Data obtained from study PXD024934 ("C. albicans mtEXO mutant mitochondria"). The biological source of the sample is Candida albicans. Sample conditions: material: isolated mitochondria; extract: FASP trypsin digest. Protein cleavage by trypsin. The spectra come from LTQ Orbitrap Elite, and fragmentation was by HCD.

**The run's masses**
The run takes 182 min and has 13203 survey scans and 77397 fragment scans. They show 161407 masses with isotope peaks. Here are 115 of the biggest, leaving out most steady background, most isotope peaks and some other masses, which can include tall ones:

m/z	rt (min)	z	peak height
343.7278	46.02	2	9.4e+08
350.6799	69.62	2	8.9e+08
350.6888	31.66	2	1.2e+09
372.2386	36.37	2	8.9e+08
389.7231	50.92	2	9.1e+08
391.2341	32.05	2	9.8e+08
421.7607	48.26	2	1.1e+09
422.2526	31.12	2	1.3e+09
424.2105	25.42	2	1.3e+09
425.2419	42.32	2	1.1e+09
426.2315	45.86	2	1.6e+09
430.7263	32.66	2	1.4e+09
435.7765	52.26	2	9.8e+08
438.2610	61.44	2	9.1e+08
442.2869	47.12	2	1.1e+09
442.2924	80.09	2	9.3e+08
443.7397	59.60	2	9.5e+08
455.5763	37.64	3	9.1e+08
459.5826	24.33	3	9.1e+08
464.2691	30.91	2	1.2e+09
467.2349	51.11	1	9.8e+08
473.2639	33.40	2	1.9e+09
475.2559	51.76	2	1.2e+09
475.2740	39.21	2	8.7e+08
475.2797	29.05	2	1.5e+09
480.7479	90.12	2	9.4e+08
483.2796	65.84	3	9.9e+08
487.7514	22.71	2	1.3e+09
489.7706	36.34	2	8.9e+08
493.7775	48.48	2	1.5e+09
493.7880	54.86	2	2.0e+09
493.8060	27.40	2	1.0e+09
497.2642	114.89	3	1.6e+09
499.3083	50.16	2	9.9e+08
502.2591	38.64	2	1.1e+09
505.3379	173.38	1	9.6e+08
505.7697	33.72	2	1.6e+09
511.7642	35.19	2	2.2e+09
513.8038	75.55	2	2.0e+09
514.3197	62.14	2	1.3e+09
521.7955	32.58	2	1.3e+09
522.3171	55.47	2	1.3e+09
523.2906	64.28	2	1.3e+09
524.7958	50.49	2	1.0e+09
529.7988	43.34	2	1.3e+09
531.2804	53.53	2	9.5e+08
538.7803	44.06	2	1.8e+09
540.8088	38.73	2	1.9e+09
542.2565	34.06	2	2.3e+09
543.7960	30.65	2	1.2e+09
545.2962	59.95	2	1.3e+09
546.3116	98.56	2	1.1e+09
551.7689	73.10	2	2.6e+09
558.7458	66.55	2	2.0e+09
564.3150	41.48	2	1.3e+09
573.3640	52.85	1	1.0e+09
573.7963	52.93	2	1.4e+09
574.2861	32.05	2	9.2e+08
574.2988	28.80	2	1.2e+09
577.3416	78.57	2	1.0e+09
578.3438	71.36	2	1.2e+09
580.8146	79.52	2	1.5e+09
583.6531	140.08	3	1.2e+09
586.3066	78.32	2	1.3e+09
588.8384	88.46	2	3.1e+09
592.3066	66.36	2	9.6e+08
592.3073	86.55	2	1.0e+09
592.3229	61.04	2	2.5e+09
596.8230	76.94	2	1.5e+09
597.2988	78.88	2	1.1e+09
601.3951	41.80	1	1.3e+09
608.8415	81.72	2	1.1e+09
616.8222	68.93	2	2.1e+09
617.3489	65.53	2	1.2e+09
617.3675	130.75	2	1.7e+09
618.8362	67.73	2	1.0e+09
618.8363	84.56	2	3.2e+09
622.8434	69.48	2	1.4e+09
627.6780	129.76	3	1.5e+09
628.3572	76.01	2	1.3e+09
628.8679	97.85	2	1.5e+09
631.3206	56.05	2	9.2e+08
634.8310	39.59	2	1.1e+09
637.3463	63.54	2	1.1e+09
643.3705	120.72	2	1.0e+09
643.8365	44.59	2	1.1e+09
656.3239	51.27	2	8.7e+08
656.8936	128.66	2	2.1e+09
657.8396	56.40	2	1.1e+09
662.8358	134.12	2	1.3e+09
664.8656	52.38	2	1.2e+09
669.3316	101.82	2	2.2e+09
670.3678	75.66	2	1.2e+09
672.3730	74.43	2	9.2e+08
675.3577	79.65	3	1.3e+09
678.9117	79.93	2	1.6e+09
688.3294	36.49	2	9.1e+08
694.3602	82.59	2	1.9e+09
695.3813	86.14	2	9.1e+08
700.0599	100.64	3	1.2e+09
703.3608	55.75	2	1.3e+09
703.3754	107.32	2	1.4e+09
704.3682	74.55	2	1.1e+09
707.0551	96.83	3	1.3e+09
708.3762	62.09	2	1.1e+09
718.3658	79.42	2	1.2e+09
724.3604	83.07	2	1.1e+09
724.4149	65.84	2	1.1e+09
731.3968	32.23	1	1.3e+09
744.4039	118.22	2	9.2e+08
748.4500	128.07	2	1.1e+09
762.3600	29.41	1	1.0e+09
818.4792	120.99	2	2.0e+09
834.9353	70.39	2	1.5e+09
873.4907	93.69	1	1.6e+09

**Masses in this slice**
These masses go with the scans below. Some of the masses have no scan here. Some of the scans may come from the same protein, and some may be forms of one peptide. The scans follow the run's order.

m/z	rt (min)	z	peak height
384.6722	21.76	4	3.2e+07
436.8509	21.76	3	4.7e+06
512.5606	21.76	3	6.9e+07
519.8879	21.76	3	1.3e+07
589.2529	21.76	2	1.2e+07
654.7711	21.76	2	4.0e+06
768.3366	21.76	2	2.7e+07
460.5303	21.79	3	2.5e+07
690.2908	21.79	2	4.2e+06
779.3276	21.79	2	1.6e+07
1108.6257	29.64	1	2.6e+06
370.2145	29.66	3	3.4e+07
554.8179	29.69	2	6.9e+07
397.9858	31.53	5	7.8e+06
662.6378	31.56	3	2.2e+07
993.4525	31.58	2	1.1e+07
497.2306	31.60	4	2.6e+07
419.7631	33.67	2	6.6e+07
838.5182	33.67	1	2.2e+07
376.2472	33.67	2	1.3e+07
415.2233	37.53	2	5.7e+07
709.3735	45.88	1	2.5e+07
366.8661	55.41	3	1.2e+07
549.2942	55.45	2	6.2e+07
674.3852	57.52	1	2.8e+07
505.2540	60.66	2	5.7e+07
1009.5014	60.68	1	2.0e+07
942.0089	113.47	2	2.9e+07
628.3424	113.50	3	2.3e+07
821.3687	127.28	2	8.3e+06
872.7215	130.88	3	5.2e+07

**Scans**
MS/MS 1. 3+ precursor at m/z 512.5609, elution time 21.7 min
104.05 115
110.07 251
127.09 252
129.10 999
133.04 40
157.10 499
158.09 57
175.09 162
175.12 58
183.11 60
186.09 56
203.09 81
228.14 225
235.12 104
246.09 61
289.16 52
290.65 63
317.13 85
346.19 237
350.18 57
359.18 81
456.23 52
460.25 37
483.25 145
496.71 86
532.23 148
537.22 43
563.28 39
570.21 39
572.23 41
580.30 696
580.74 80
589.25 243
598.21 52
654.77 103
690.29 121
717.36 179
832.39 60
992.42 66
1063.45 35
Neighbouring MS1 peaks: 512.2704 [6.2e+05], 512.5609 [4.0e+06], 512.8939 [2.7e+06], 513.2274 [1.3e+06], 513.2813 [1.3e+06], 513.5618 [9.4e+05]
Proposed peptide: GVAMNAC(cam)DHPHGGGR
How sure: near certain, 99%
From: Large ribosomal subunit protein uL2m (CAALFM_C300450CA, Q5A7P6)
Fragment matches:
104.05 115 immonium M
110.07 251 immonium H
127.09 252 ?
129.10 999 a2
133.04 40 immonium C(cam)
157.10 499 b2
158.09 57 y1-NH3
175.09 162 int. AM-CO
175.12 58 y1
183.11 60 ?
186.09 56 int. NA
203.09 81 int. AM
228.14 225 b3
235.12 104 int. HP
246.09 61 int. MN
289.16 52 y3
290.65 63 y6(2+)
317.13 85 int. AMN
346.19 237 y4
350.18 57 ?
359.18 81 y7(2+)
456.23 52 ?
460.25 37 ?
483.25 145 y5
496.71 86 y9(2+)
532.23 148 y10(2+)
537.22 43 ?
563.28 39 y6-NH3
570.21 39 ?
572.23 41 ?
580.30 696 y6
580.74 80 y11-NH3(2+)
589.25 243 y11(2+)
598.21 52 ?
654.77 103 y12(2+)
690.29 121 y13(2+)
717.36 179 y7
832.39 60 y8
992.42 66 y9
1063.45 35 y10

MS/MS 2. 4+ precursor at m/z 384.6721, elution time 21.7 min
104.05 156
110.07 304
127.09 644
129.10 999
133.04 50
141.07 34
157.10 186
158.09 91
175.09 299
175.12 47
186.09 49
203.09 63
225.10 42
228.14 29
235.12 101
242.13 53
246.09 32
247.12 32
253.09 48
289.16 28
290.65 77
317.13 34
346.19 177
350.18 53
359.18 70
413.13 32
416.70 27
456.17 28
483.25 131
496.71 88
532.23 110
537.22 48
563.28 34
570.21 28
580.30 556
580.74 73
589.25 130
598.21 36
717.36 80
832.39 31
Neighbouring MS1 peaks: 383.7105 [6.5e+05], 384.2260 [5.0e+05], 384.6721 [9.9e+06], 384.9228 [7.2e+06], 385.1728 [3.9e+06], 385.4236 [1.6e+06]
The same neutral mass as scan 1, in a different charge state and at about the same time. Recurring here: that scan's y6, y6(2+), y7, y7(2+), y8, y9(2+), y10(2+) and y11(2+).
Proposed peptide: GVAMNAC(cam)DHPHGGGR
How sure: near certain, 99%
From: Large ribosomal subunit protein uL2m (CAALFM_C300450CA, Q5A7P6)
Fragment matches:
104.05 156 immonium M
110.07 304 immonium H
127.09 644 ?
129.10 999 a2
133.04 50 immonium C(cam)
141.07 34 ?
157.10 186 b2
158.09 91 y1-NH3
175.09 299 int. AM-CO
175.12 47 y1
186.09 49 int. NA
203.09 63 int. AM
225.10 42 int. DH-CO
228.14 29 b3
235.12 101 int. HP
242.13 53 y5(2+)
246.09 32 int. MN
247.12 32 ?
253.09 48 int. DH
289.16 28 y3
290.65 77 y6(2+)
317.13 34 int. AMN
346.19 177 y4
350.18 53 ?
359.18 70 y7(2+)
413.13 32 int. C(cam)DH
416.70 27 y8(2+)
456.17 28 ?
483.25 131 y5
496.71 88 y9(2+)
532.23 110 y10(2+)
537.22 48 ?
563.28 34 y6-NH3
570.21 28 ?
580.30 556 y6
580.74 73 y11-NH3(2+)
589.25 130 y11(2+)
598.21 36 ?
717.36 80 y7
832.39 31 y8

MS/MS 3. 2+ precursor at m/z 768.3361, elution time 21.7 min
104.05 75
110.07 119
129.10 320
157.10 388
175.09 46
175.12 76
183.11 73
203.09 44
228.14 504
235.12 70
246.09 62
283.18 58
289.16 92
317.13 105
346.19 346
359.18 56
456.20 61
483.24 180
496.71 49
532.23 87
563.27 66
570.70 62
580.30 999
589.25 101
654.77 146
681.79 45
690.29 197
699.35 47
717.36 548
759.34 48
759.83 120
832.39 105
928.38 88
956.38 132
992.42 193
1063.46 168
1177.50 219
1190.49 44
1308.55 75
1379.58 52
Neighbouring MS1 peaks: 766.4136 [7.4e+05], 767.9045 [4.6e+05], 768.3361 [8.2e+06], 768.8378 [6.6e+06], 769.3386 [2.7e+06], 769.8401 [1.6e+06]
Same neutral mass as scan 2, in a different charge state and at about the same time. Recurring here: scan 2's y5, y6, y7, y7(2+), y8, y9(2+), y10(2+) and y11(2+).
Proposed peptide: GVAMNAC(cam)DHPHGGGR
How sure: near certain, 99%
From: Large ribosomal subunit protein uL2m (CAALFM_C300450CA, Q5A7P6)
Fragment matches:
104.05 75 immonium M
110.07 119 immonium H
129.10 320 a2
157.10 388 b2
175.09 46 int. AM-CO
175.12 76 y1
183.11 73 ?
203.09 44 int. AM
228.14 504 b3
235.12 70 int. HP
246.09 62 int. MN
283.18 58 ?
289.16 92 y3
317.13 105 int. AMN
346.19 346 y4
359.18 56 y7(2+)
456.20 61 b5-NH3
483.24 180 y5
496.71 49 y9(2+)
532.23 87 y10(2+)
563.27 66 y6-NH3
570.70 62 ?
580.30 999 y6
589.25 101 y11(2+)
654.77 146 y12(2+)
681.79 45 ?
690.29 197 y13(2+)
699.35 47 ?
717.36 548 y7
759.34 48 precursor-H2O(2+)
759.83 120 precursor-NH3(2+)
832.39 105 y8
928.38 88 a9
956.38 132 b9
992.42 193 y9
1063.46 168 y10
1177.50 219 y11
1190.49 44 b11
1308.55 75 y12
1379.58 52 y13

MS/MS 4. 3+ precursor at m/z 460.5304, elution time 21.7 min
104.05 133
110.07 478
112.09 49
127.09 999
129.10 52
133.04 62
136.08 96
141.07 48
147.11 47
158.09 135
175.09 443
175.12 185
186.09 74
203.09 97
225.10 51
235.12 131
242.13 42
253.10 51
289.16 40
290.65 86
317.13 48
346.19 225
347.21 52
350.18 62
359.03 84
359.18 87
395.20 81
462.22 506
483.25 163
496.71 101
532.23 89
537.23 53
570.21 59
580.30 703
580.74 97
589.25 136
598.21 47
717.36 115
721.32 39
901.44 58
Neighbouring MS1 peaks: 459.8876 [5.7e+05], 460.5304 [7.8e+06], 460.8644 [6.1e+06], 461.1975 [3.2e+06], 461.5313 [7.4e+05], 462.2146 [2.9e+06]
Compared with scan 3, this peptide measures about 156.09 Da lighter. The two peak together, so the shorter may have broken off the longer in the ion source. Recurring here: scan 3's y4, y5, y6, y7, y7(2+), y9(2+), y10(2+) and y11(2+).
Proposed peptide: AMNAC(cam)DHPHGGGR
How sure: near certain, 99%
From: Large ribosomal subunit protein uL2m (CAALFM_C300450CA, Q5A7P6)
Fragment matches:
104.05 133 immonium M
110.07 478 immonium H
112.09 49 immonium R-NH3
127.09 999 ?
129.10 52 ?
133.04 62 immonium C(cam)
136.08 96 ?
141.07 48 ?
147.11 47 ?
158.09 135 y1-NH3
175.09 443 a2
175.12 185 y1
186.09 74 int. NA
203.09 97 b2
225.10 51 int. DH-CO
235.12 131 int. HP
242.13 42 y5(2+)
253.10 51 int. DH
289.16 40 y3
290.65 86 y6(2+)
317.13 48 b3
346.19 225 y4
347.21 52 ?
350.18 62 ?
359.03 84 ?
359.18 87 y7(2+)
395.20 81 ?
462.22 506 ?
483.25 163 y5
496.71 101 y9(2+)
532.23 89 y10(2+)
537.23 53 ?
570.21 59 ?
580.30 703 y6
580.74 97 y11-NH3(2+)
589.25 136 y11(2+)
598.21 47 ?
717.36 115 y7
721.32 39 ?
901.44 58 ?

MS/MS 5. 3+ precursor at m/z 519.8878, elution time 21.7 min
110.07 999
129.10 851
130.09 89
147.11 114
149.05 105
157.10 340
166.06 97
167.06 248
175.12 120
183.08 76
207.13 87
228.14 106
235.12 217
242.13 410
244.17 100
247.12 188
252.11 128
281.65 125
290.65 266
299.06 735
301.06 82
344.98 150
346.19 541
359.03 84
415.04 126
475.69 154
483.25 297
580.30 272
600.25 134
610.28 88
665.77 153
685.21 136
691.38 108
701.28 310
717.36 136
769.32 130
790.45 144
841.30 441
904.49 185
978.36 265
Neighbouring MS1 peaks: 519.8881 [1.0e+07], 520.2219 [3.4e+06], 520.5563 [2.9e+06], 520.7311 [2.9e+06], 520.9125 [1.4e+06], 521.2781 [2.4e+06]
Relative to scan 1, this peptide measures about 21.98 Da heavier. Recurring here: that scan's b2, b3, y1, y4, y5, y6, y6(2+) and y7. Shifted by that mass, divided by the ion's charge: scan 1's y11(2+) to 600.25, y12(2+) to 665.77, y13(2+) to 701.28.
Proposed peptide: GVAMNAC(cam)DHPHGGGR and a sodium ion in place of a proton (+21.982 Da), position not fixed by the fragments
How sure: very likely, 90%
From: Large ribosomal subunit protein uL2m (CAALFM_C300450CA, Q5A7P6)
Fragment matches:
110.07 999 immonium H
129.10 851 a2
130.09 89 ?
147.11 114 ?
149.05 105 ?
157.10 340 b2
166.06 97 ?
167.06 248 ?
175.12 120 y1
183.08 76 ?
207.13 87 int. HP-CO
228.14 106 b3
235.12 217 int. HP
242.13 410 y5(2+)
244.17 100 ?
247.12 188 ?
252.11 128 int. HGG
281.65 125 ?
290.65 266 y6(2+)
299.06 735 ?
301.06 82 ?
344.98 150 ?
346.19 541 y4
359.03 84 ?
415.04 126 ?
475.69 154 ?
483.25 297 y5
580.30 272 y6
600.25 134 y11(2+)
610.28 88 ?
665.77 153 y12(2+)
685.21 136 ?
691.38 108 ?
701.28 310 y13(2+)
717.36 136 y7
769.32 130 ?
790.45 144 ?
841.30 441 b8
904.49 185 ?
978.36 265 b9

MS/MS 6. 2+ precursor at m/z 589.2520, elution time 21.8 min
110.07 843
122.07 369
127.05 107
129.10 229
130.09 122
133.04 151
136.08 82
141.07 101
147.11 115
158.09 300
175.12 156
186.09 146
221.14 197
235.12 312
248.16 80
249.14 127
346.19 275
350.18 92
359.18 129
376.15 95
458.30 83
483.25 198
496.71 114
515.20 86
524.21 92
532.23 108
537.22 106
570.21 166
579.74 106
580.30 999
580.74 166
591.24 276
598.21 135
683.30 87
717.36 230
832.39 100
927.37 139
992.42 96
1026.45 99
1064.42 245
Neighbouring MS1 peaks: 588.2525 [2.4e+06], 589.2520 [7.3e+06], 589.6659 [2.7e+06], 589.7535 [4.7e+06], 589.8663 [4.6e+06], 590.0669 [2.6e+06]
Relative to scan 4, this peptide measures about 202.08 Da lighter. The two peak together, so the shorter may have broken off the longer in the ion source. Recurring here: that scan's y1, y4, y5, y6, y7, y7(2+), y9(2+) and y10(2+).
Proposed peptide: NAC(cam)DHPHGGGR
How sure: near certain, 99%
From: Large ribosomal subunit protein uL2m (CAALFM_C300450CA, Q5A7P6)
Fragment matches:
110.07 843 immonium H
122.07 369 ?
127.05 107 ?
129.10 229 ?
130.09 122 ?
133.04 151 immonium C(cam)
136.08 82 ?
141.07 101 ?
147.11 115 ?
158.09 300 a2
175.12 156 y1
186.09 146 b2
221.14 197 ?
235.12 312 int. HP
248.16 80 ?
249.14 127 ?
346.19 275 y4
350.18 92 ?
359.18 129 y7(2+)
376.15 95 ?
458.30 83 ?
483.25 198 y5
496.71 114 y9(2+)
515.20 86 ?
524.21 92 ?
532.23 108 y10(2+)
537.22 106 ?
570.21 166 a5
579.74 106 ?
580.30 999 y6
580.74 166 precursor-NH3(2+)
591.24 276 ?
598.21 135 b5
683.30 87 ?
717.36 230 y7
832.39 100 y8
927.37 139 ?
992.42 96 y9
1026.45 99 ?
1064.42 245 ?

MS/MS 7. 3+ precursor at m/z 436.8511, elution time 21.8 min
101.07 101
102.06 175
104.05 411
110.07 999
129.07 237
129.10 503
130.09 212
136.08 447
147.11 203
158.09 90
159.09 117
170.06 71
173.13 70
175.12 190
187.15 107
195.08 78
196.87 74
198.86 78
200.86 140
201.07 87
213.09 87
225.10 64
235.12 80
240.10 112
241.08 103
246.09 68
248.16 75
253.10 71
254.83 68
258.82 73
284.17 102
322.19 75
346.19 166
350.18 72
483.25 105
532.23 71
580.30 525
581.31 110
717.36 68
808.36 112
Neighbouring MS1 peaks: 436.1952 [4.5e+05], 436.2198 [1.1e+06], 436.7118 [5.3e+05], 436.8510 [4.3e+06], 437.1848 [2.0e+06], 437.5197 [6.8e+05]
Against scan 4, the neutral mass is about 71.04 Da lighter. The two peak together, so the shorter may have broken off the longer in the ion source. Recurring here: scan 4's y1, y4, y5, y6, y7 and y10(2+). Shifted by that mass: that scan's b3 to 246.09 (b2 here).
Proposed peptide: MNAC(cam)DHPHGGGR
How sure: near certain, 99%
From: Large ribosomal subunit protein uL2m (CAALFM_C300450CA, Q5A7P6)
Fragment matches:
101.07 101 ?
102.06 175 ?
104.05 411 immonium M
110.07 999 immonium H
129.07 237 ?
129.10 503 ?
130.09 212 ?
136.08 447 ?
147.11 203 ?
158.09 90 y1-NH3
159.09 117 ?
170.06 71 ?
173.13 70 ?
175.12 190 y1
187.15 107 ?
195.08 78 ?
196.87 74 ?
198.86 78 ?
200.86 140 ?
201.07 87 ?
213.09 87 ?
225.10 64 int. DH-CO
235.12 80 int. HP
240.10 112 ?
241.08 103 ?
246.09 68 b2
248.16 75 ?
253.10 71 int. DH
254.83 68 ?
258.82 73 ?
284.17 102 ?
322.19 75 ?
346.19 166 y4
350.18 72 ?
483.25 105 y5
532.23 71 y10(2+)
580.30 525 y6
581.31 110 ?
717.36 68 y7
808.36 112 ?

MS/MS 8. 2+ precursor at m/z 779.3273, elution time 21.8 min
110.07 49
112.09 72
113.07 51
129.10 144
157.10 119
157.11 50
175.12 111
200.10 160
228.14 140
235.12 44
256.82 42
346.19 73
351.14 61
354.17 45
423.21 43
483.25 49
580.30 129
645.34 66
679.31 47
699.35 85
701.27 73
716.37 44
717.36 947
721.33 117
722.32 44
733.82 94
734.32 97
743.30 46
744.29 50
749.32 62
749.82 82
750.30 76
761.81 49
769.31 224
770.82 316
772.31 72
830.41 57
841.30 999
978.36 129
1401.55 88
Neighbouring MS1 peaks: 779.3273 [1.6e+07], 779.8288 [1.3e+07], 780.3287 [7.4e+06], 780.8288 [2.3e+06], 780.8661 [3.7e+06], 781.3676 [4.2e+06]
Same neutral mass as scan 5, at another charge and at about the same time. Recurring here: that scan's b3, b8, b9, y1, y4, y5, y6 and y7.
Proposed peptide: GVAMNAC(cam)DHPHGGGR with a sodium ion in place of a proton (+21.982 Da); the site is not settled
How sure: very likely, 90%
From: Large ribosomal subunit protein uL2m (CAALFM_C300450CA, Q5A7P6)
Fragment matches:
110.07 49 immonium H
112.09 72 immonium R-NH3
113.07 51 ?
129.10 144 a2
157.10 119 b2
157.11 50 y1-H2O
175.12 111 y1
200.10 160 ?
228.14 140 b3
235.12 44 int. HP
256.82 42 ?
346.19 73 y4
351.14 61 ?
354.17 45 ?
423.21 43 ?
483.25 49 y5
580.30 129 y6
645.34 66 ?
679.31 47 ?
699.35 85 ?
701.27 73 ?
716.37 44 ?
717.36 947 y7
721.33 117 ?
722.32 44 ?
733.82 94 ?
734.32 97 ?
743.30 46 ?
744.29 50 ?
749.32 62 ?
749.82 82 ?
750.30 76 ?
761.81 49 ?
769.31 224 ?
770.82 316 precursor-NH3(2+)
772.31 72 ?
830.41 57 ?
841.30 999 b8
978.36 129 b9
1401.55 88 y13

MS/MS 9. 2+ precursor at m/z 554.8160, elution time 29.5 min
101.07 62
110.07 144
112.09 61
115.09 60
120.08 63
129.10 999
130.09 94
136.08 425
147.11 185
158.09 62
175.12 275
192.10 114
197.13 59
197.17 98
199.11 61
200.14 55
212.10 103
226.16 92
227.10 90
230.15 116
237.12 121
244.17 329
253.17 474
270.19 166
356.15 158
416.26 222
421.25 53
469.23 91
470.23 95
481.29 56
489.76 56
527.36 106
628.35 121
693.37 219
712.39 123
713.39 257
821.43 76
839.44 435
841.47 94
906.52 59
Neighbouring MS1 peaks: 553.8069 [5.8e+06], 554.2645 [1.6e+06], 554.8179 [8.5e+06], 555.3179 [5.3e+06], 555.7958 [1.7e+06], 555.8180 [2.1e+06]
Proposed peptide: LRPNPDQIR
How sure: near certain, 99%
From: Large ribosomal subunit protein uL2m (CAALFM_C300450CA, Q5A7P6)
Fragment matches:
101.07 62 immonium Q
110.07 144 ?
112.09 61 immonium R-NH3
115.09 60 ?
120.08 63 ?
129.10 999 ?
130.09 94 ?
136.08 425 ?
147.11 185 ?
158.09 62 y1-NH3
175.12 275 y1
192.10 114 ?
197.13 59 ?
197.17 98 ?
199.11 61 ?
200.14 55 ?
212.10 103 ?
226.16 92 ?
227.10 90 ?
230.15 116 ?
237.12 121 ?
244.17 329 ?
253.17 474 b2-NH3
270.19 166 b2
356.15 158 ?
416.26 222 y3
421.25 53 ?
469.23 91 ?
470.23 95 ?
481.29 56 b4
489.76 56 y8-NH3(2+)
527.36 106 ?
628.35 121 y5
693.37 219 b6
712.39 123 ?
713.39 257 ?
821.43 76 b7
839.44 435 y7
841.47 94 ?
906.52 59 ?

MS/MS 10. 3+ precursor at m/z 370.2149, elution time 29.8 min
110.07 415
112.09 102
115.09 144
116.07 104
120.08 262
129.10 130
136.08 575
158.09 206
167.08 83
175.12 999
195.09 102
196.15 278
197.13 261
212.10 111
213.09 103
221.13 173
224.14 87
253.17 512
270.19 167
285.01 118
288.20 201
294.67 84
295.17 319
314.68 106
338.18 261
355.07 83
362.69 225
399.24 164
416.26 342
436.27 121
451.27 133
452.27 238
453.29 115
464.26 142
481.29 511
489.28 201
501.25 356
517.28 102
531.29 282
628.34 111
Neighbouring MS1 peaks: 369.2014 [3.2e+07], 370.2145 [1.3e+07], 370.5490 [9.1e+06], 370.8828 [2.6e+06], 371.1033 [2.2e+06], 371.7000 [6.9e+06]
Same neutral mass as scan 9, in a different charge state and at about the same time. Shared peaks include scan 9's b2, b4, y1, y3 and y5.
Proposed peptide: LRPNPDQIR
How sure: near certain, 99%
From: Large ribosomal subunit protein uL2m (CAALFM_C300450CA, Q5A7P6)
Fragment matches:
110.07 415 ?
112.09 102 immonium R-NH3
115.09 144 ?
116.07 104 ?
120.08 262 ?
129.10 130 ?
136.08 575 ?
158.09 206 y1-NH3
167.08 83 ?
175.12 999 y1
195.09 102 ?
196.15 278 ?
197.13 261 ?
212.10 111 int. PN
213.09 103 int. PD
221.13 173 ?
224.14 87 ?
253.17 512 b2-NH3
270.19 167 b2
285.01 118 ?
288.20 201 y2
294.67 84 ?
295.17 319 ?
314.68 106 y5(2+)
338.18 261 b6-H2O(2+)
355.07 83 ?
362.69 225 y6-H2O(2+)
399.24 164 y3-NH3
416.26 342 y3
436.27 121 ?
451.27 133 ?
452.27 238 ?
453.29 115 ?
464.26 142 b4-NH3
481.29 511 b4
489.28 201 ?
501.25 356 ?
517.28 102 ?
531.29 282 y4
628.34 111 y5

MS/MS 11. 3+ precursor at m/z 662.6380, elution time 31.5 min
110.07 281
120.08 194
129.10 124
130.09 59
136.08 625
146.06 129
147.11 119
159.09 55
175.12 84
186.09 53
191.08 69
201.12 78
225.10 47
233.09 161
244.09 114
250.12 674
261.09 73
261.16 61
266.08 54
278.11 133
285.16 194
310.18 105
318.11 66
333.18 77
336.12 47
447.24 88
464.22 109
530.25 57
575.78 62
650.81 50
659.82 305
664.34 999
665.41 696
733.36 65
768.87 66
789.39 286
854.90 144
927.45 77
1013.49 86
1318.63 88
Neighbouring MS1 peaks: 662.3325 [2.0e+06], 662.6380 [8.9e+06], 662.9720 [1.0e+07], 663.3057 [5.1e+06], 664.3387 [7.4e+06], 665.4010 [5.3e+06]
Proposed peptide: NYGDAFPAHSHPGSTHYK
How sure: near certain, 99%
From: Large ribosomal subunit protein uL2m (CAALFM_C300450CA, Q5A7P6)
Fragment matches:
110.07 281 immonium H
120.08 194 immonium F
129.10 124 y1-H2O
130.09 59 y1-NH3
136.08 625 immonium Y
146.06 129 ?
147.11 119 y1
159.09 55 ?
175.12 84 ?
186.09 53 ?
191.08 69 ?
201.12 78 ?
225.10 47 int. HS
233.09 161 ?
244.09 114 int. GDA
250.12 674 a2
261.09 73 b2-NH3
261.16 61 ?
266.08 54 ?
278.11 133 b2
285.16 194 ?
310.18 105 y2
318.11 66 b3-NH3
333.18 77 ?
336.12 47 int. YGD
447.24 88 y3
464.22 109 ?
530.25 57 int. PAHSH
575.78 62 y10(2+)
650.81 50 y12-H2O(2+)
659.82 305 y12(2+)
664.34 999 ?
665.41 696 ?
733.36 65 y13(2+)
768.87 66 y14(2+)
789.39 286 y7
854.90 144 y16(2+)
927.45 77 ?
1013.49 86 y9
1318.63 88 y12

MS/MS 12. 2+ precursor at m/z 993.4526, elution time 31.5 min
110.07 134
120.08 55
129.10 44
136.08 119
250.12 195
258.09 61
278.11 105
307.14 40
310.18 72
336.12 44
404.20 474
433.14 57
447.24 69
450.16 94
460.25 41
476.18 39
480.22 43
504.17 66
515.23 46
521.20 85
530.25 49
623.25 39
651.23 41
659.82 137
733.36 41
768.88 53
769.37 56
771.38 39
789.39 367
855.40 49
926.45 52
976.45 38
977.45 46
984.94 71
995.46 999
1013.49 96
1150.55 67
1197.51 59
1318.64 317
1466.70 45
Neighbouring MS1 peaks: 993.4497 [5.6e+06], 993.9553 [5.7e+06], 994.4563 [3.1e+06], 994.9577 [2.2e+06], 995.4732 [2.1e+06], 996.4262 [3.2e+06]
Same neutral mass as scan 11, in a different charge state and at about the same time. Recurring here: that scan's y2, y3, y7, y9, y12, y12(2+), y13(2+) and y14(2+).
Proposed peptide: NYGDAFPAHSHPGSTHYK
How sure: near certain, 99%
From: Large ribosomal subunit protein uL2m (CAALFM_C300450CA, Q5A7P6)
Fragment matches:
110.07 134 immonium H
120.08 55 immonium F
129.10 44 y1-H2O
136.08 119 immonium Y
250.12 195 a2
258.09 61 ?
278.11 105 b2
307.14 40 a3
310.18 72 y2
336.12 44 int. YGD
404.20 474 ?
433.14 57 b4-NH3
447.24 69 y3
450.16 94 b4
460.25 41 ?
476.18 39 ?
480.22 43 int. PGSTH
504.17 66 b5-NH3
515.23 46 ?
521.20 85 b5
530.25 49 int. PAHSH
623.25 39 ?
651.23 41 ?
659.82 137 y12(2+)
733.36 41 y13(2+)
768.88 53 y14(2+)
769.37 56 y14(2+) 13C
771.38 39 y7-H2O
789.39 367 y7
855.40 49 ?
926.45 52 y8
976.45 38 ?
977.45 46 ?
984.94 71 precursor-NH3(2+)
995.46 999 ?
1013.49 96 y9
1150.55 67 y10
1197.51 59 b11
1318.64 317 y12
1466.70 45 ?

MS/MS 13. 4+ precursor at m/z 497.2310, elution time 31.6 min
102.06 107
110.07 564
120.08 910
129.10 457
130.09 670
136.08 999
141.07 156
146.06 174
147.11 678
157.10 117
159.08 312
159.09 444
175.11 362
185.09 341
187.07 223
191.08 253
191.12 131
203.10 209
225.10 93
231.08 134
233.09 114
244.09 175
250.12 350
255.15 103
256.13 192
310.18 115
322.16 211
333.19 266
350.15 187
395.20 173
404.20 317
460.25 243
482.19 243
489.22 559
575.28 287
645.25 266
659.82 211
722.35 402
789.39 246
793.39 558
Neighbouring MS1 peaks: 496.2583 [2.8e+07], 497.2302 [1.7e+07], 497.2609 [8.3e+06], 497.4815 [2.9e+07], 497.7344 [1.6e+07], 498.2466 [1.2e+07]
The same neutral mass as scan 11, in a different charge state and at about the same time. Shared peaks include that scan's y1, y2, y7 and y12(2+).
Proposed peptide: NYGDAFPAHSHPGSTHYK
How sure: toss-up, 60%
Next best: anything else (toss-up, 40%)
From: Large ribosomal subunit protein uL2m (CAALFM_C300450CA, Q5A7P6), if the peptide is right
Fragment matches:
102.06 107 ?
110.07 564 immonium H
120.08 910 immonium F
129.10 457 y1-H2O
130.09 670 y1-NH3
136.08 999 immonium Y
141.07 156 ?
146.06 174 ?
147.11 678 y1
157.10 117 ?
159.08 312 ?
159.09 444 ?
175.11 362 ?
185.09 341 ?
187.07 223 ?
191.08 253 ?
191.12 131 ?
203.10 209 ?
225.10 93 ?
231.08 134 ?
233.09 114 ?
244.09 175 int. GDA
250.12 350 a2
255.15 103 ?
256.13 192 ?
310.18 115 y2
322.16 211 ?
333.19 266 ?
350.15 187 ?
395.20 173 y7(2+)
404.20 317 ?
460.25 243 ?
482.19 243 ?
489.22 559 ?
575.28 287 ?
645.25 266 ?
659.82 211 y12(2+)
722.35 402 ?
789.39 246 y7
793.39 558 ?

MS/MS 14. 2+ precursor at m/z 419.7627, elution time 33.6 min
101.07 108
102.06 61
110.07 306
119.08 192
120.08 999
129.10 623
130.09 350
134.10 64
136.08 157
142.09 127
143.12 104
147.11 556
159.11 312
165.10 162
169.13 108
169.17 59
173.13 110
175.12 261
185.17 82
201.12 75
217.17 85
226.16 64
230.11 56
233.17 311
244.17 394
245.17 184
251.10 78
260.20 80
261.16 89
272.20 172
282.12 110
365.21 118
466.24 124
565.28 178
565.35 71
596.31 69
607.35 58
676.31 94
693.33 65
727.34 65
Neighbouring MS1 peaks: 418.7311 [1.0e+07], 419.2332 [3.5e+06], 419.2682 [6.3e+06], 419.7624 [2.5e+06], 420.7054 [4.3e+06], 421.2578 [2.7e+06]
Proposed peptide: SGHIALLK
How sure: near certain, 98%
From: Large ribosomal subunit protein uL2m (CAALFM_C300450CA, Q5A7P6)
Fragment matches:
101.07 108 ?
102.06 61 ?
110.07 306 immonium H
119.08 192 ?
120.08 999 ?
129.10 623 y1-H2O
130.09 350 y1-NH3
134.10 64 ?
136.08 157 ?
142.09 127 ?
143.12 104 ?
147.11 556 y1
159.11 312 ?
165.10 162 ?
169.13 108 ?
169.17 59 ?
173.13 110 ?
175.12 261 ?
185.17 82 ?
201.12 75 ?
217.17 85 ?
226.16 64 ?
230.11 56 ?
233.17 311 ?
244.17 394 ?
245.17 184 ?
251.10 78 ?
260.20 80 y2
261.16 89 ?
272.20 172 ?
282.12 110 b3
365.21 118 ?
466.24 124 b5
565.28 178 ?
565.35 71 ?
596.31 69 ?
607.35 58 ?
676.31 94 ?
693.33 65 ?
727.34 65 ?

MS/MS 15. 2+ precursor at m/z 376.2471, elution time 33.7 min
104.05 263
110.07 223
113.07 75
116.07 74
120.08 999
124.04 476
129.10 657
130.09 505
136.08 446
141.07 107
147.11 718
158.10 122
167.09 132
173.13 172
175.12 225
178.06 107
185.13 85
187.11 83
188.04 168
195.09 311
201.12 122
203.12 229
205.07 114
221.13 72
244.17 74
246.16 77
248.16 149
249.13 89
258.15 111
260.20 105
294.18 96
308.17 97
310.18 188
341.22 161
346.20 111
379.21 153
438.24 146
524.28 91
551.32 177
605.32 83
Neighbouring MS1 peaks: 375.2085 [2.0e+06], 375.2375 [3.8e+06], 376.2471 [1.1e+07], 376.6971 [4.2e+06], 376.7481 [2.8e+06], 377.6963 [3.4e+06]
Relative to scan 14, this peptide measures about 87.03 Da lighter. The two peak together, so the shorter may have broken off the longer in the ion source. Recurring here: scan 14's y1 and y2. Shifted by that mass: scan 14's b3 to 195.09 (b2 here), b5 to 379.21 (b4 here).
Proposed peptide: GHIALLK
How sure: very likely, 95%
From: Large ribosomal subunit protein uL2m (CAALFM_C300450CA, Q5A7P6)
Fragment matches:
104.05 263 ?
110.07 223 immonium H
113.07 75 ?
116.07 74 ?
120.08 999 ?
124.04 476 ?
129.10 657 y1-H2O
130.09 505 y1-NH3
136.08 446 ?
141.07 107 ?
147.11 718 y1
158.10 122 ?
167.09 132 a2
173.13 172 ?
175.12 225 ?
178.06 107 ?
185.13 85 ?
187.11 83 ?
188.04 168 ?
195.09 311 b2
201.12 122 ?
203.12 229 ?
205.07 114 ?
221.13 72 ?
244.17 74 ?
246.16 77 ?
248.16 149 ?
249.13 89 ?
258.15 111 ?
260.20 105 y2
294.18 96 ?
308.17 97 b3
310.18 188 ?
341.22 161 ?
346.20 111 ?
379.21 153 b4
438.24 146 ?
524.28 91 ?
551.32 177 ?
605.32 83 ?

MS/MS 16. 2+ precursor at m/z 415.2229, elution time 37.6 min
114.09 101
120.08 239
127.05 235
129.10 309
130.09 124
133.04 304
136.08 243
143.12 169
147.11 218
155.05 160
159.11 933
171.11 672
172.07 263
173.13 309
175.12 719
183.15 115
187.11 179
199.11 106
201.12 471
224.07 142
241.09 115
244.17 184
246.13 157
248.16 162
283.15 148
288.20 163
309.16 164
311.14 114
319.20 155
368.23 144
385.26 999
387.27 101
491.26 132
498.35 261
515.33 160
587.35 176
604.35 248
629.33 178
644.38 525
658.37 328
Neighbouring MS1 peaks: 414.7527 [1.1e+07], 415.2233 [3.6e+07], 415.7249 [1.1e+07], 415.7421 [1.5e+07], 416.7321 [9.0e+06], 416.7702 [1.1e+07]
Proposed peptide: GNC(cam)LPLR
How sure: near certain, 99%
From: Large ribosomal subunit protein uL2m (CAALFM_C300450CA, Q5A7P6)
Fragment matches:
114.09 101 ?
120.08 239 ?
127.05 235 ?
129.10 309 ?
130.09 124 ?
133.04 304 immonium C(cam)
136.08 243 ?
143.12 169 ?
147.11 218 ?
155.05 160 b2-NH3
159.11 933 ?
171.11 672 ?
172.07 263 b2
173.13 309 ?
175.12 719 y1
183.15 115 ?
187.11 179 ?
199.11 106 ?
201.12 471 ?
224.07 142 ?
241.09 115 ?
244.17 184 ?
246.13 157 ?
248.16 162 ?
283.15 148 ?
288.20 163 y2
309.16 164 ?
311.14 114 ?
319.20 155 ?
368.23 144 y3-NH3
385.26 999 y3
387.27 101 ?
491.26 132 ?
498.35 261 y4
515.33 160 ?
587.35 176 ?
604.35 248 ?
629.33 178 ?
644.38 525 ?
658.37 328 y5

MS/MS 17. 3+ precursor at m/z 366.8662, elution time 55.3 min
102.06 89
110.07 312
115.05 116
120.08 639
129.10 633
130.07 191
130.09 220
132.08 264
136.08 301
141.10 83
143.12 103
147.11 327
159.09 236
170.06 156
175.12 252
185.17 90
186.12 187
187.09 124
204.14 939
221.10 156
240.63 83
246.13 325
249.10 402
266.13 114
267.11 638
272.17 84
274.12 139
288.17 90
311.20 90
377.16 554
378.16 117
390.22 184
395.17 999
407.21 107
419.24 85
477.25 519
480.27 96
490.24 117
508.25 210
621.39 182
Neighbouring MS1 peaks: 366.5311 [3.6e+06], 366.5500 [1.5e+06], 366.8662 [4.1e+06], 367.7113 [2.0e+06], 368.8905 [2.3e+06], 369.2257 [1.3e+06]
Proposed peptide: EHQLISWGK at M+1
How sure: near certain, 99%
From: Large ribosomal subunit protein uL2m (CAALFM_C300450CA, Q5A7P6)
Fragment matches:
102.06 89 a1
110.07 312 immonium H
115.05 116 ?
120.08 639 ?
129.10 633 y1-H2O
130.07 191 ?
130.09 220 y1-NH3
132.08 264 ?
136.08 301 ?
141.10 83 ?
143.12 103 ?
147.11 327 y1
159.09 236 immonium W
170.06 156 ?
175.12 252 ?
185.17 90 ?
186.12 187 y2-H2O
187.09 124 ?
204.14 939 y2
221.10 156 ?
240.63 83 ?
246.13 325 int. SW-CO
249.10 402 b2-H2O
266.13 114 int. HQ
267.11 638 b2
272.17 84 ?
274.12 139 int. SW
288.17 90 ?
311.20 90 ?
377.16 554 b3-H2O
378.16 117 ?
390.22 184 y3
395.17 999 b3
407.21 107 ?
419.24 85 ?
477.25 519 y4
480.27 96 ?
490.24 117 b4-H2O
508.25 210 b4
621.39 182 ?

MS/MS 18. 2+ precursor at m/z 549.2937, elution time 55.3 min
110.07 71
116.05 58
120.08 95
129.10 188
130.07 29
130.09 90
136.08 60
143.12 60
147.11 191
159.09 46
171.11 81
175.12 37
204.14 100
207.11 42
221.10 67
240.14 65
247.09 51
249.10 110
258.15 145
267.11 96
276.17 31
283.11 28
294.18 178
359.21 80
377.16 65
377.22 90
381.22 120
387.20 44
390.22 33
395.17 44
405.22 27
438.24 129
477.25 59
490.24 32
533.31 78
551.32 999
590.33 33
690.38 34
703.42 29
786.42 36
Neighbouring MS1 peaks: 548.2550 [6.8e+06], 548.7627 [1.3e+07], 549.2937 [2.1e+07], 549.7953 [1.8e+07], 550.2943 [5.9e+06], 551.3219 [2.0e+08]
Proposed peptide: EHQLISWGK
How sure: near certain, 99%
From: Large ribosomal subunit protein uL2m (CAALFM_C300450CA, Q5A7P6)
Fragment matches:
110.07 71 immonium H
116.05 58 ?
120.08 95 ?
129.10 188 y1-H2O
130.07 29 ?
130.09 90 y1-NH3
136.08 60 ?
143.12 60 ?
147.11 191 y1
159.09 46 immonium W
171.11 81 ?
175.12 37 ?
204.14 100 y2
207.11 42 ?
221.10 67 ?
240.14 65 ?
247.09 51 ?
249.10 110 b2-H2O
258.15 145 ?
267.11 96 b2
276.17 31 ?
283.11 28 ?
294.18 178 ?
359.21 80 ?
377.16 65 b3-H2O
377.22 90 ?
381.22 120 ?
387.20 44 int. ISW
390.22 33 y3
395.17 44 b3
405.22 27 ?
438.24 129 ?
477.25 59 y4
490.24 32 b4-H2O
533.31 78 ?
551.32 999 ?
590.33 33 y5
690.38 34 ?
703.42 29 y6
786.42 36 ?

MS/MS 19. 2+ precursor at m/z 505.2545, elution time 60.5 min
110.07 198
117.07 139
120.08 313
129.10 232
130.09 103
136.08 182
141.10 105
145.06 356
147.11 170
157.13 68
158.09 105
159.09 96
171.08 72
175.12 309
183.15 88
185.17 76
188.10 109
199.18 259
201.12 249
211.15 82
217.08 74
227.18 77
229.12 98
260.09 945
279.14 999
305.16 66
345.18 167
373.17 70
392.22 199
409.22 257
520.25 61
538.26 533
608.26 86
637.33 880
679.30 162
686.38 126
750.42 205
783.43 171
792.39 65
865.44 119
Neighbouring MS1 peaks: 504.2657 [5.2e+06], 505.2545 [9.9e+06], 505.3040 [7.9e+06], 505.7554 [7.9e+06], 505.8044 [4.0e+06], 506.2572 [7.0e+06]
Proposed peptide: SGDIVESFR
How sure: near certain, 99%
From: Large ribosomal subunit protein uL2m (CAALFM_C300450CA, Q5A7P6)
Fragment matches:
110.07 198 ?
117.07 139 a2
120.08 313 immonium F
129.10 232 ?
130.09 103 ?
136.08 182 ?
141.10 105 ?
145.06 356 b2
147.11 170 ?
157.13 68 ?
158.09 105 y1-NH3
159.09 96 ?
171.08 72 ?
175.12 309 y1
183.15 88 ?
185.17 76 ?
188.10 109 ?
199.18 259 ?
201.12 249 int. DI-CO
211.15 82 ?
217.08 74 int. ES
227.18 77 ?
229.12 98 int. DI
260.09 945 b3
279.14 999 ?
305.16 66 y2-NH3
345.18 167 a4
373.17 70 b4
392.22 199 ?
409.22 257 y3
520.25 61 y4-H2O
538.26 533 y4
608.26 86 ?
637.33 880 y5
679.30 162 ?
686.38 126 ?
750.42 205 y6
783.43 171 ?
792.39 65 ?
865.44 119 y7

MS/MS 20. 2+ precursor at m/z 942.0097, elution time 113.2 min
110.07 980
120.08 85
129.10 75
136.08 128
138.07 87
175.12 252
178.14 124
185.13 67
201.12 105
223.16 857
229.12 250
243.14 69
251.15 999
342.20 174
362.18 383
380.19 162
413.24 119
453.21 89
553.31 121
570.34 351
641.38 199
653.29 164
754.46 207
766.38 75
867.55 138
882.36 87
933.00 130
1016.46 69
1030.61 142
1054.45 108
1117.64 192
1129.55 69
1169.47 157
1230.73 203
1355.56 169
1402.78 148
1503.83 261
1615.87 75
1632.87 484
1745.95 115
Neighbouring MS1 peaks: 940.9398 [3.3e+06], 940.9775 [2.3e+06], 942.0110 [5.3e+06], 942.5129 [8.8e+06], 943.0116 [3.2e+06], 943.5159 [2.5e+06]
Proposed peptide: HLETGDLSYILAPQGLR
How sure: near certain, 99%
From: Large ribosomal subunit protein uL2m (CAALFM_C300450CA, Q5A7P6)
Fragment matches:
110.07 980 immonium H
120.08 85 ?
129.10 75 ?
136.08 128 immonium Y
138.07 87 ?
175.12 252 y1
178.14 124 ?
185.13 67 int. LA
201.12 105 int. LS
223.16 857 a2
229.12 250 int. DL
243.14 69 int. LE
251.15 999 b2
342.20 174 ?
362.18 383 b3-H2O
380.19 162 b3
413.24 119 ?
453.21 89 ?
553.31 121 y5-NH3
570.34 351 y5
641.38 199 y6
653.29 164 b6
754.46 207 y7
766.38 75 b7
867.55 138 y8
882.36 87 ?
933.00 130 precursor-H2O(2+)
1016.46 69 ?
1030.61 142 y9
1054.45 108 ?
1117.64 192 y10
1129.55 69 b10
1169.47 157 ?
1230.73 203 y11
1355.56 169 ?
1402.78 148 y13
1503.83 261 y14
1615.87 75 ?
1632.87 484 y15
1745.95 115 y16

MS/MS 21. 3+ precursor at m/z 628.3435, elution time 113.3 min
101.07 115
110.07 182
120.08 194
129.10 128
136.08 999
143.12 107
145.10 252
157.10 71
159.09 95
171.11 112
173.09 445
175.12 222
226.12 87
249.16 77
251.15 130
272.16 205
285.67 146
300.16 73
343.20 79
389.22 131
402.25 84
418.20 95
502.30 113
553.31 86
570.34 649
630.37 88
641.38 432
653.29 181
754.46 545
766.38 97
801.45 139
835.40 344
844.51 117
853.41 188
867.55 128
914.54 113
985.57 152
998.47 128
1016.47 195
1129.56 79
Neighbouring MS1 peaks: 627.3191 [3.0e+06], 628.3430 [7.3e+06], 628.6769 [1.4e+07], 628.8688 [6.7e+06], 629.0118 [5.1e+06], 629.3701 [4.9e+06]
Same neutral mass as scan 20, in a different charge state and at about the same time. Recurring here: scan 20's b6, b7, b10, y1, y5, y6, y7 and y8.
Proposed peptide: HLETGDLSYILAPQGLR
How sure: near certain, 99%
From: Large ribosomal subunit protein uL2m (CAALFM_C300450CA, Q5A7P6)
Fragment matches:
101.07 115 immonium Q
110.07 182 immonium H
120.08 194 ?
129.10 128 ?
136.08 999 immonium Y
143.12 107 int. GL-CO
145.10 252 ?
157.10 71 ?
159.09 95 ?
171.11 112 int. GL
173.09 445 ?
175.12 222 y1
226.12 87 int. PQ
249.16 77 ?
251.15 130 b2
272.16 205 ?
285.67 146 y5(2+)
300.16 73 ?
343.20 79 ?
389.22 131 ?
402.25 84 ?
418.20 95 b8-H2O(2+)
502.30 113 ?
553.31 86 y5-NH3
570.34 649 y5
630.37 88 ?
641.38 432 y6
653.29 181 b6
754.46 545 y7
766.38 97 b7
801.45 139 ?
835.40 344 b8-H2O
844.51 117 ?
853.41 188 b8
867.55 128 y8
914.54 113 ?
985.57 152 ?
998.47 128 b9-H2O
1016.47 195 b9
1129.56 79 b10
Another precursor seems to contribute: TAVALDAILNQK/2 at m/z 628.87, with b2 173.09, b3 272.16, b4 343.20, y3 389.22, y4 502.30, y7 801.45, y8 914.54, y9 985.57

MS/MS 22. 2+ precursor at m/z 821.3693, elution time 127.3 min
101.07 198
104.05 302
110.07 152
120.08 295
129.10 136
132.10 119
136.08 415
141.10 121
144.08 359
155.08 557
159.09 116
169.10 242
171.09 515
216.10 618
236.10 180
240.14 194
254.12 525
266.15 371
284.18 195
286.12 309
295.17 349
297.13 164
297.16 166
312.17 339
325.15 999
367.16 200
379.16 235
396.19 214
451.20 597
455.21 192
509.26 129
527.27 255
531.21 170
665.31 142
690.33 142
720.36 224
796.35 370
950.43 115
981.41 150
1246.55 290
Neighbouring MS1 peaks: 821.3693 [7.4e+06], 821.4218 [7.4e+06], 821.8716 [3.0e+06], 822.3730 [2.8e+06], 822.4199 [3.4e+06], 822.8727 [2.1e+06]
Proposed peptide: no reliable match

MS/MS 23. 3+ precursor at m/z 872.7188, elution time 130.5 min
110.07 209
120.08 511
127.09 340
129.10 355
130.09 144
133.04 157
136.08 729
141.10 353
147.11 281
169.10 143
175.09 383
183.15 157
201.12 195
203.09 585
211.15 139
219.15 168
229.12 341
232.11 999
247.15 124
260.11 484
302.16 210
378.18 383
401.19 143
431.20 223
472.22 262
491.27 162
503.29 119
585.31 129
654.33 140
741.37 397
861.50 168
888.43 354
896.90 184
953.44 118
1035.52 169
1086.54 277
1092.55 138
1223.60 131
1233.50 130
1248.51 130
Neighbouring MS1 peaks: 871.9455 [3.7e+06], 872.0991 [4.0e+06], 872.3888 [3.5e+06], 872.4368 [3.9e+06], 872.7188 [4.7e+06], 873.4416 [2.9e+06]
Proposed peptide: unknown
Some peaks fit a peptide that may have been co-isolated: C(cam)VVDDKVDSDDYSDLFSYIC(cam)AK/3 at m/z 872.05, with y1 147.11, b2 260.11, y3 378.18, y5 654.33, y6 741.37, y7 888.43, b11 1248.51

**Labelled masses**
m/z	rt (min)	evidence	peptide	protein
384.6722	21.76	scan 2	GVAMNAC(cam)DHPHGGGR	Large ribosomal subunit protein uL2m (Q5A7P6)
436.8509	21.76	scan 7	MNAC(cam)DHPHGGGR	Large ribosomal subunit protein uL2m (Q5A7P6)
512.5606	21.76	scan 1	GVAMNAC(cam)DHPHGGGR	Large ribosomal subunit protein uL2m (Q5A7P6)
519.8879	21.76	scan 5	GVAMNAC(cam)DHPHGGGR and a sodium ion in place of a proton (+21.982 Da), position not fixed by the fragments	Large ribosomal subunit protein uL2m (Q5A7P6)
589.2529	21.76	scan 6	NAC(cam)DHPHGGGR	Large ribosomal subunit protein uL2m (Q5A7P6)
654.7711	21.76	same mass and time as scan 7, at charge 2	MNAC(cam)DHPHGGGR	Large ribosomal subunit protein uL2m (Q5A7P6)
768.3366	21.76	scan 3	GVAMNAC(cam)DHPHGGGR	Large ribosomal subunit protein uL2m (Q5A7P6)
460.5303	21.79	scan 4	AMNAC(cam)DHPHGGGR	Large ribosomal subunit protein uL2m (Q5A7P6)
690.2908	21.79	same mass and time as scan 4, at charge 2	AMNAC(cam)DHPHGGGR	Large ribosomal subunit protein uL2m (Q5A7P6)
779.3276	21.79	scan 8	GVAMNAC(cam)DHPHGGGR and a sodium ion in place of a proton (+21.982 Da), position not fixed by the fragments	Large ribosomal subunit protein uL2m (Q5A7P6)
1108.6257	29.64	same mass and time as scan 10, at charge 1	LRPNPDQIR	Large ribosomal subunit protein uL2m (Q5A7P6)
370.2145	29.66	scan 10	LRPNPDQIR	Large ribosomal subunit protein uL2m (Q5A7P6)
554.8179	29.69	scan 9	LRPNPDQIR	Large ribosomal subunit protein uL2m (Q5A7P6)
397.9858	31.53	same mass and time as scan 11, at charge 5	NYGDAFPAHSHPGSTHYK	Large ribosomal subunit protein uL2m (Q5A7P6)
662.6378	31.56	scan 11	NYGDAFPAHSHPGSTHYK	Large ribosomal subunit protein uL2m (Q5A7P6)
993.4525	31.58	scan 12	NYGDAFPAHSHPGSTHYK	Large ribosomal subunit protein uL2m (Q5A7P6)
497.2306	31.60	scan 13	NYGDAFPAHSHPGSTHYK (uncertain)	Large ribosomal subunit protein uL2m (Q5A7P6), if the peptide is right
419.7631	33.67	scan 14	SGHIALLK	Large ribosomal subunit protein uL2m (Q5A7P6)
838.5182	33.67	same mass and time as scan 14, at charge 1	SGHIALLK	Large ribosomal subunit protein uL2m (Q5A7P6)
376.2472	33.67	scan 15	GHIALLK	Large ribosomal subunit protein uL2m (Q5A7P6)
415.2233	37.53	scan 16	GNC(cam)LPLR	Large ribosomal subunit protein uL2m (Q5A7P6)
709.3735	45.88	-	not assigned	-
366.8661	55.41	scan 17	EHQLISWGK at M+1	Large ribosomal subunit protein uL2m (Q5A7P6)
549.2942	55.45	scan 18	EHQLISWGK	Large ribosomal subunit protein uL2m (Q5A7P6)
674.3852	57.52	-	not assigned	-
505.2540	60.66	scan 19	SGDIVESFR	Large ribosomal subunit protein uL2m (Q5A7P6)
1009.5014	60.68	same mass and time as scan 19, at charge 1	SGDIVESFR	Large ribosomal subunit protein uL2m (Q5A7P6)
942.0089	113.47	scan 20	HLETGDLSYILAPQGLR	Large ribosomal subunit protein uL2m (Q5A7P6)
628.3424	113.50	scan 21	HLETGDLSYILAPQGLR	Large ribosomal subunit protein uL2m (Q5A7P6)
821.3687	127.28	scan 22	not assigned	-
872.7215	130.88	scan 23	not assigned	-

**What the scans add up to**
- Scans 1, 2, 3, 4, 5, 6, 7, 8, 9, 10, 11, 12, 14, 15, 16, 17, 18, 19, 20 and 21: 12 peptides of Large ribosomal subunit protein uL2m (CAALFM_C300450CA, Q5A7P6). These scans cover residues 60-77, 148-181, 213-219, 287-295, 310-324 and 347-355 of its 368 residues. Scan 13 may belong here too.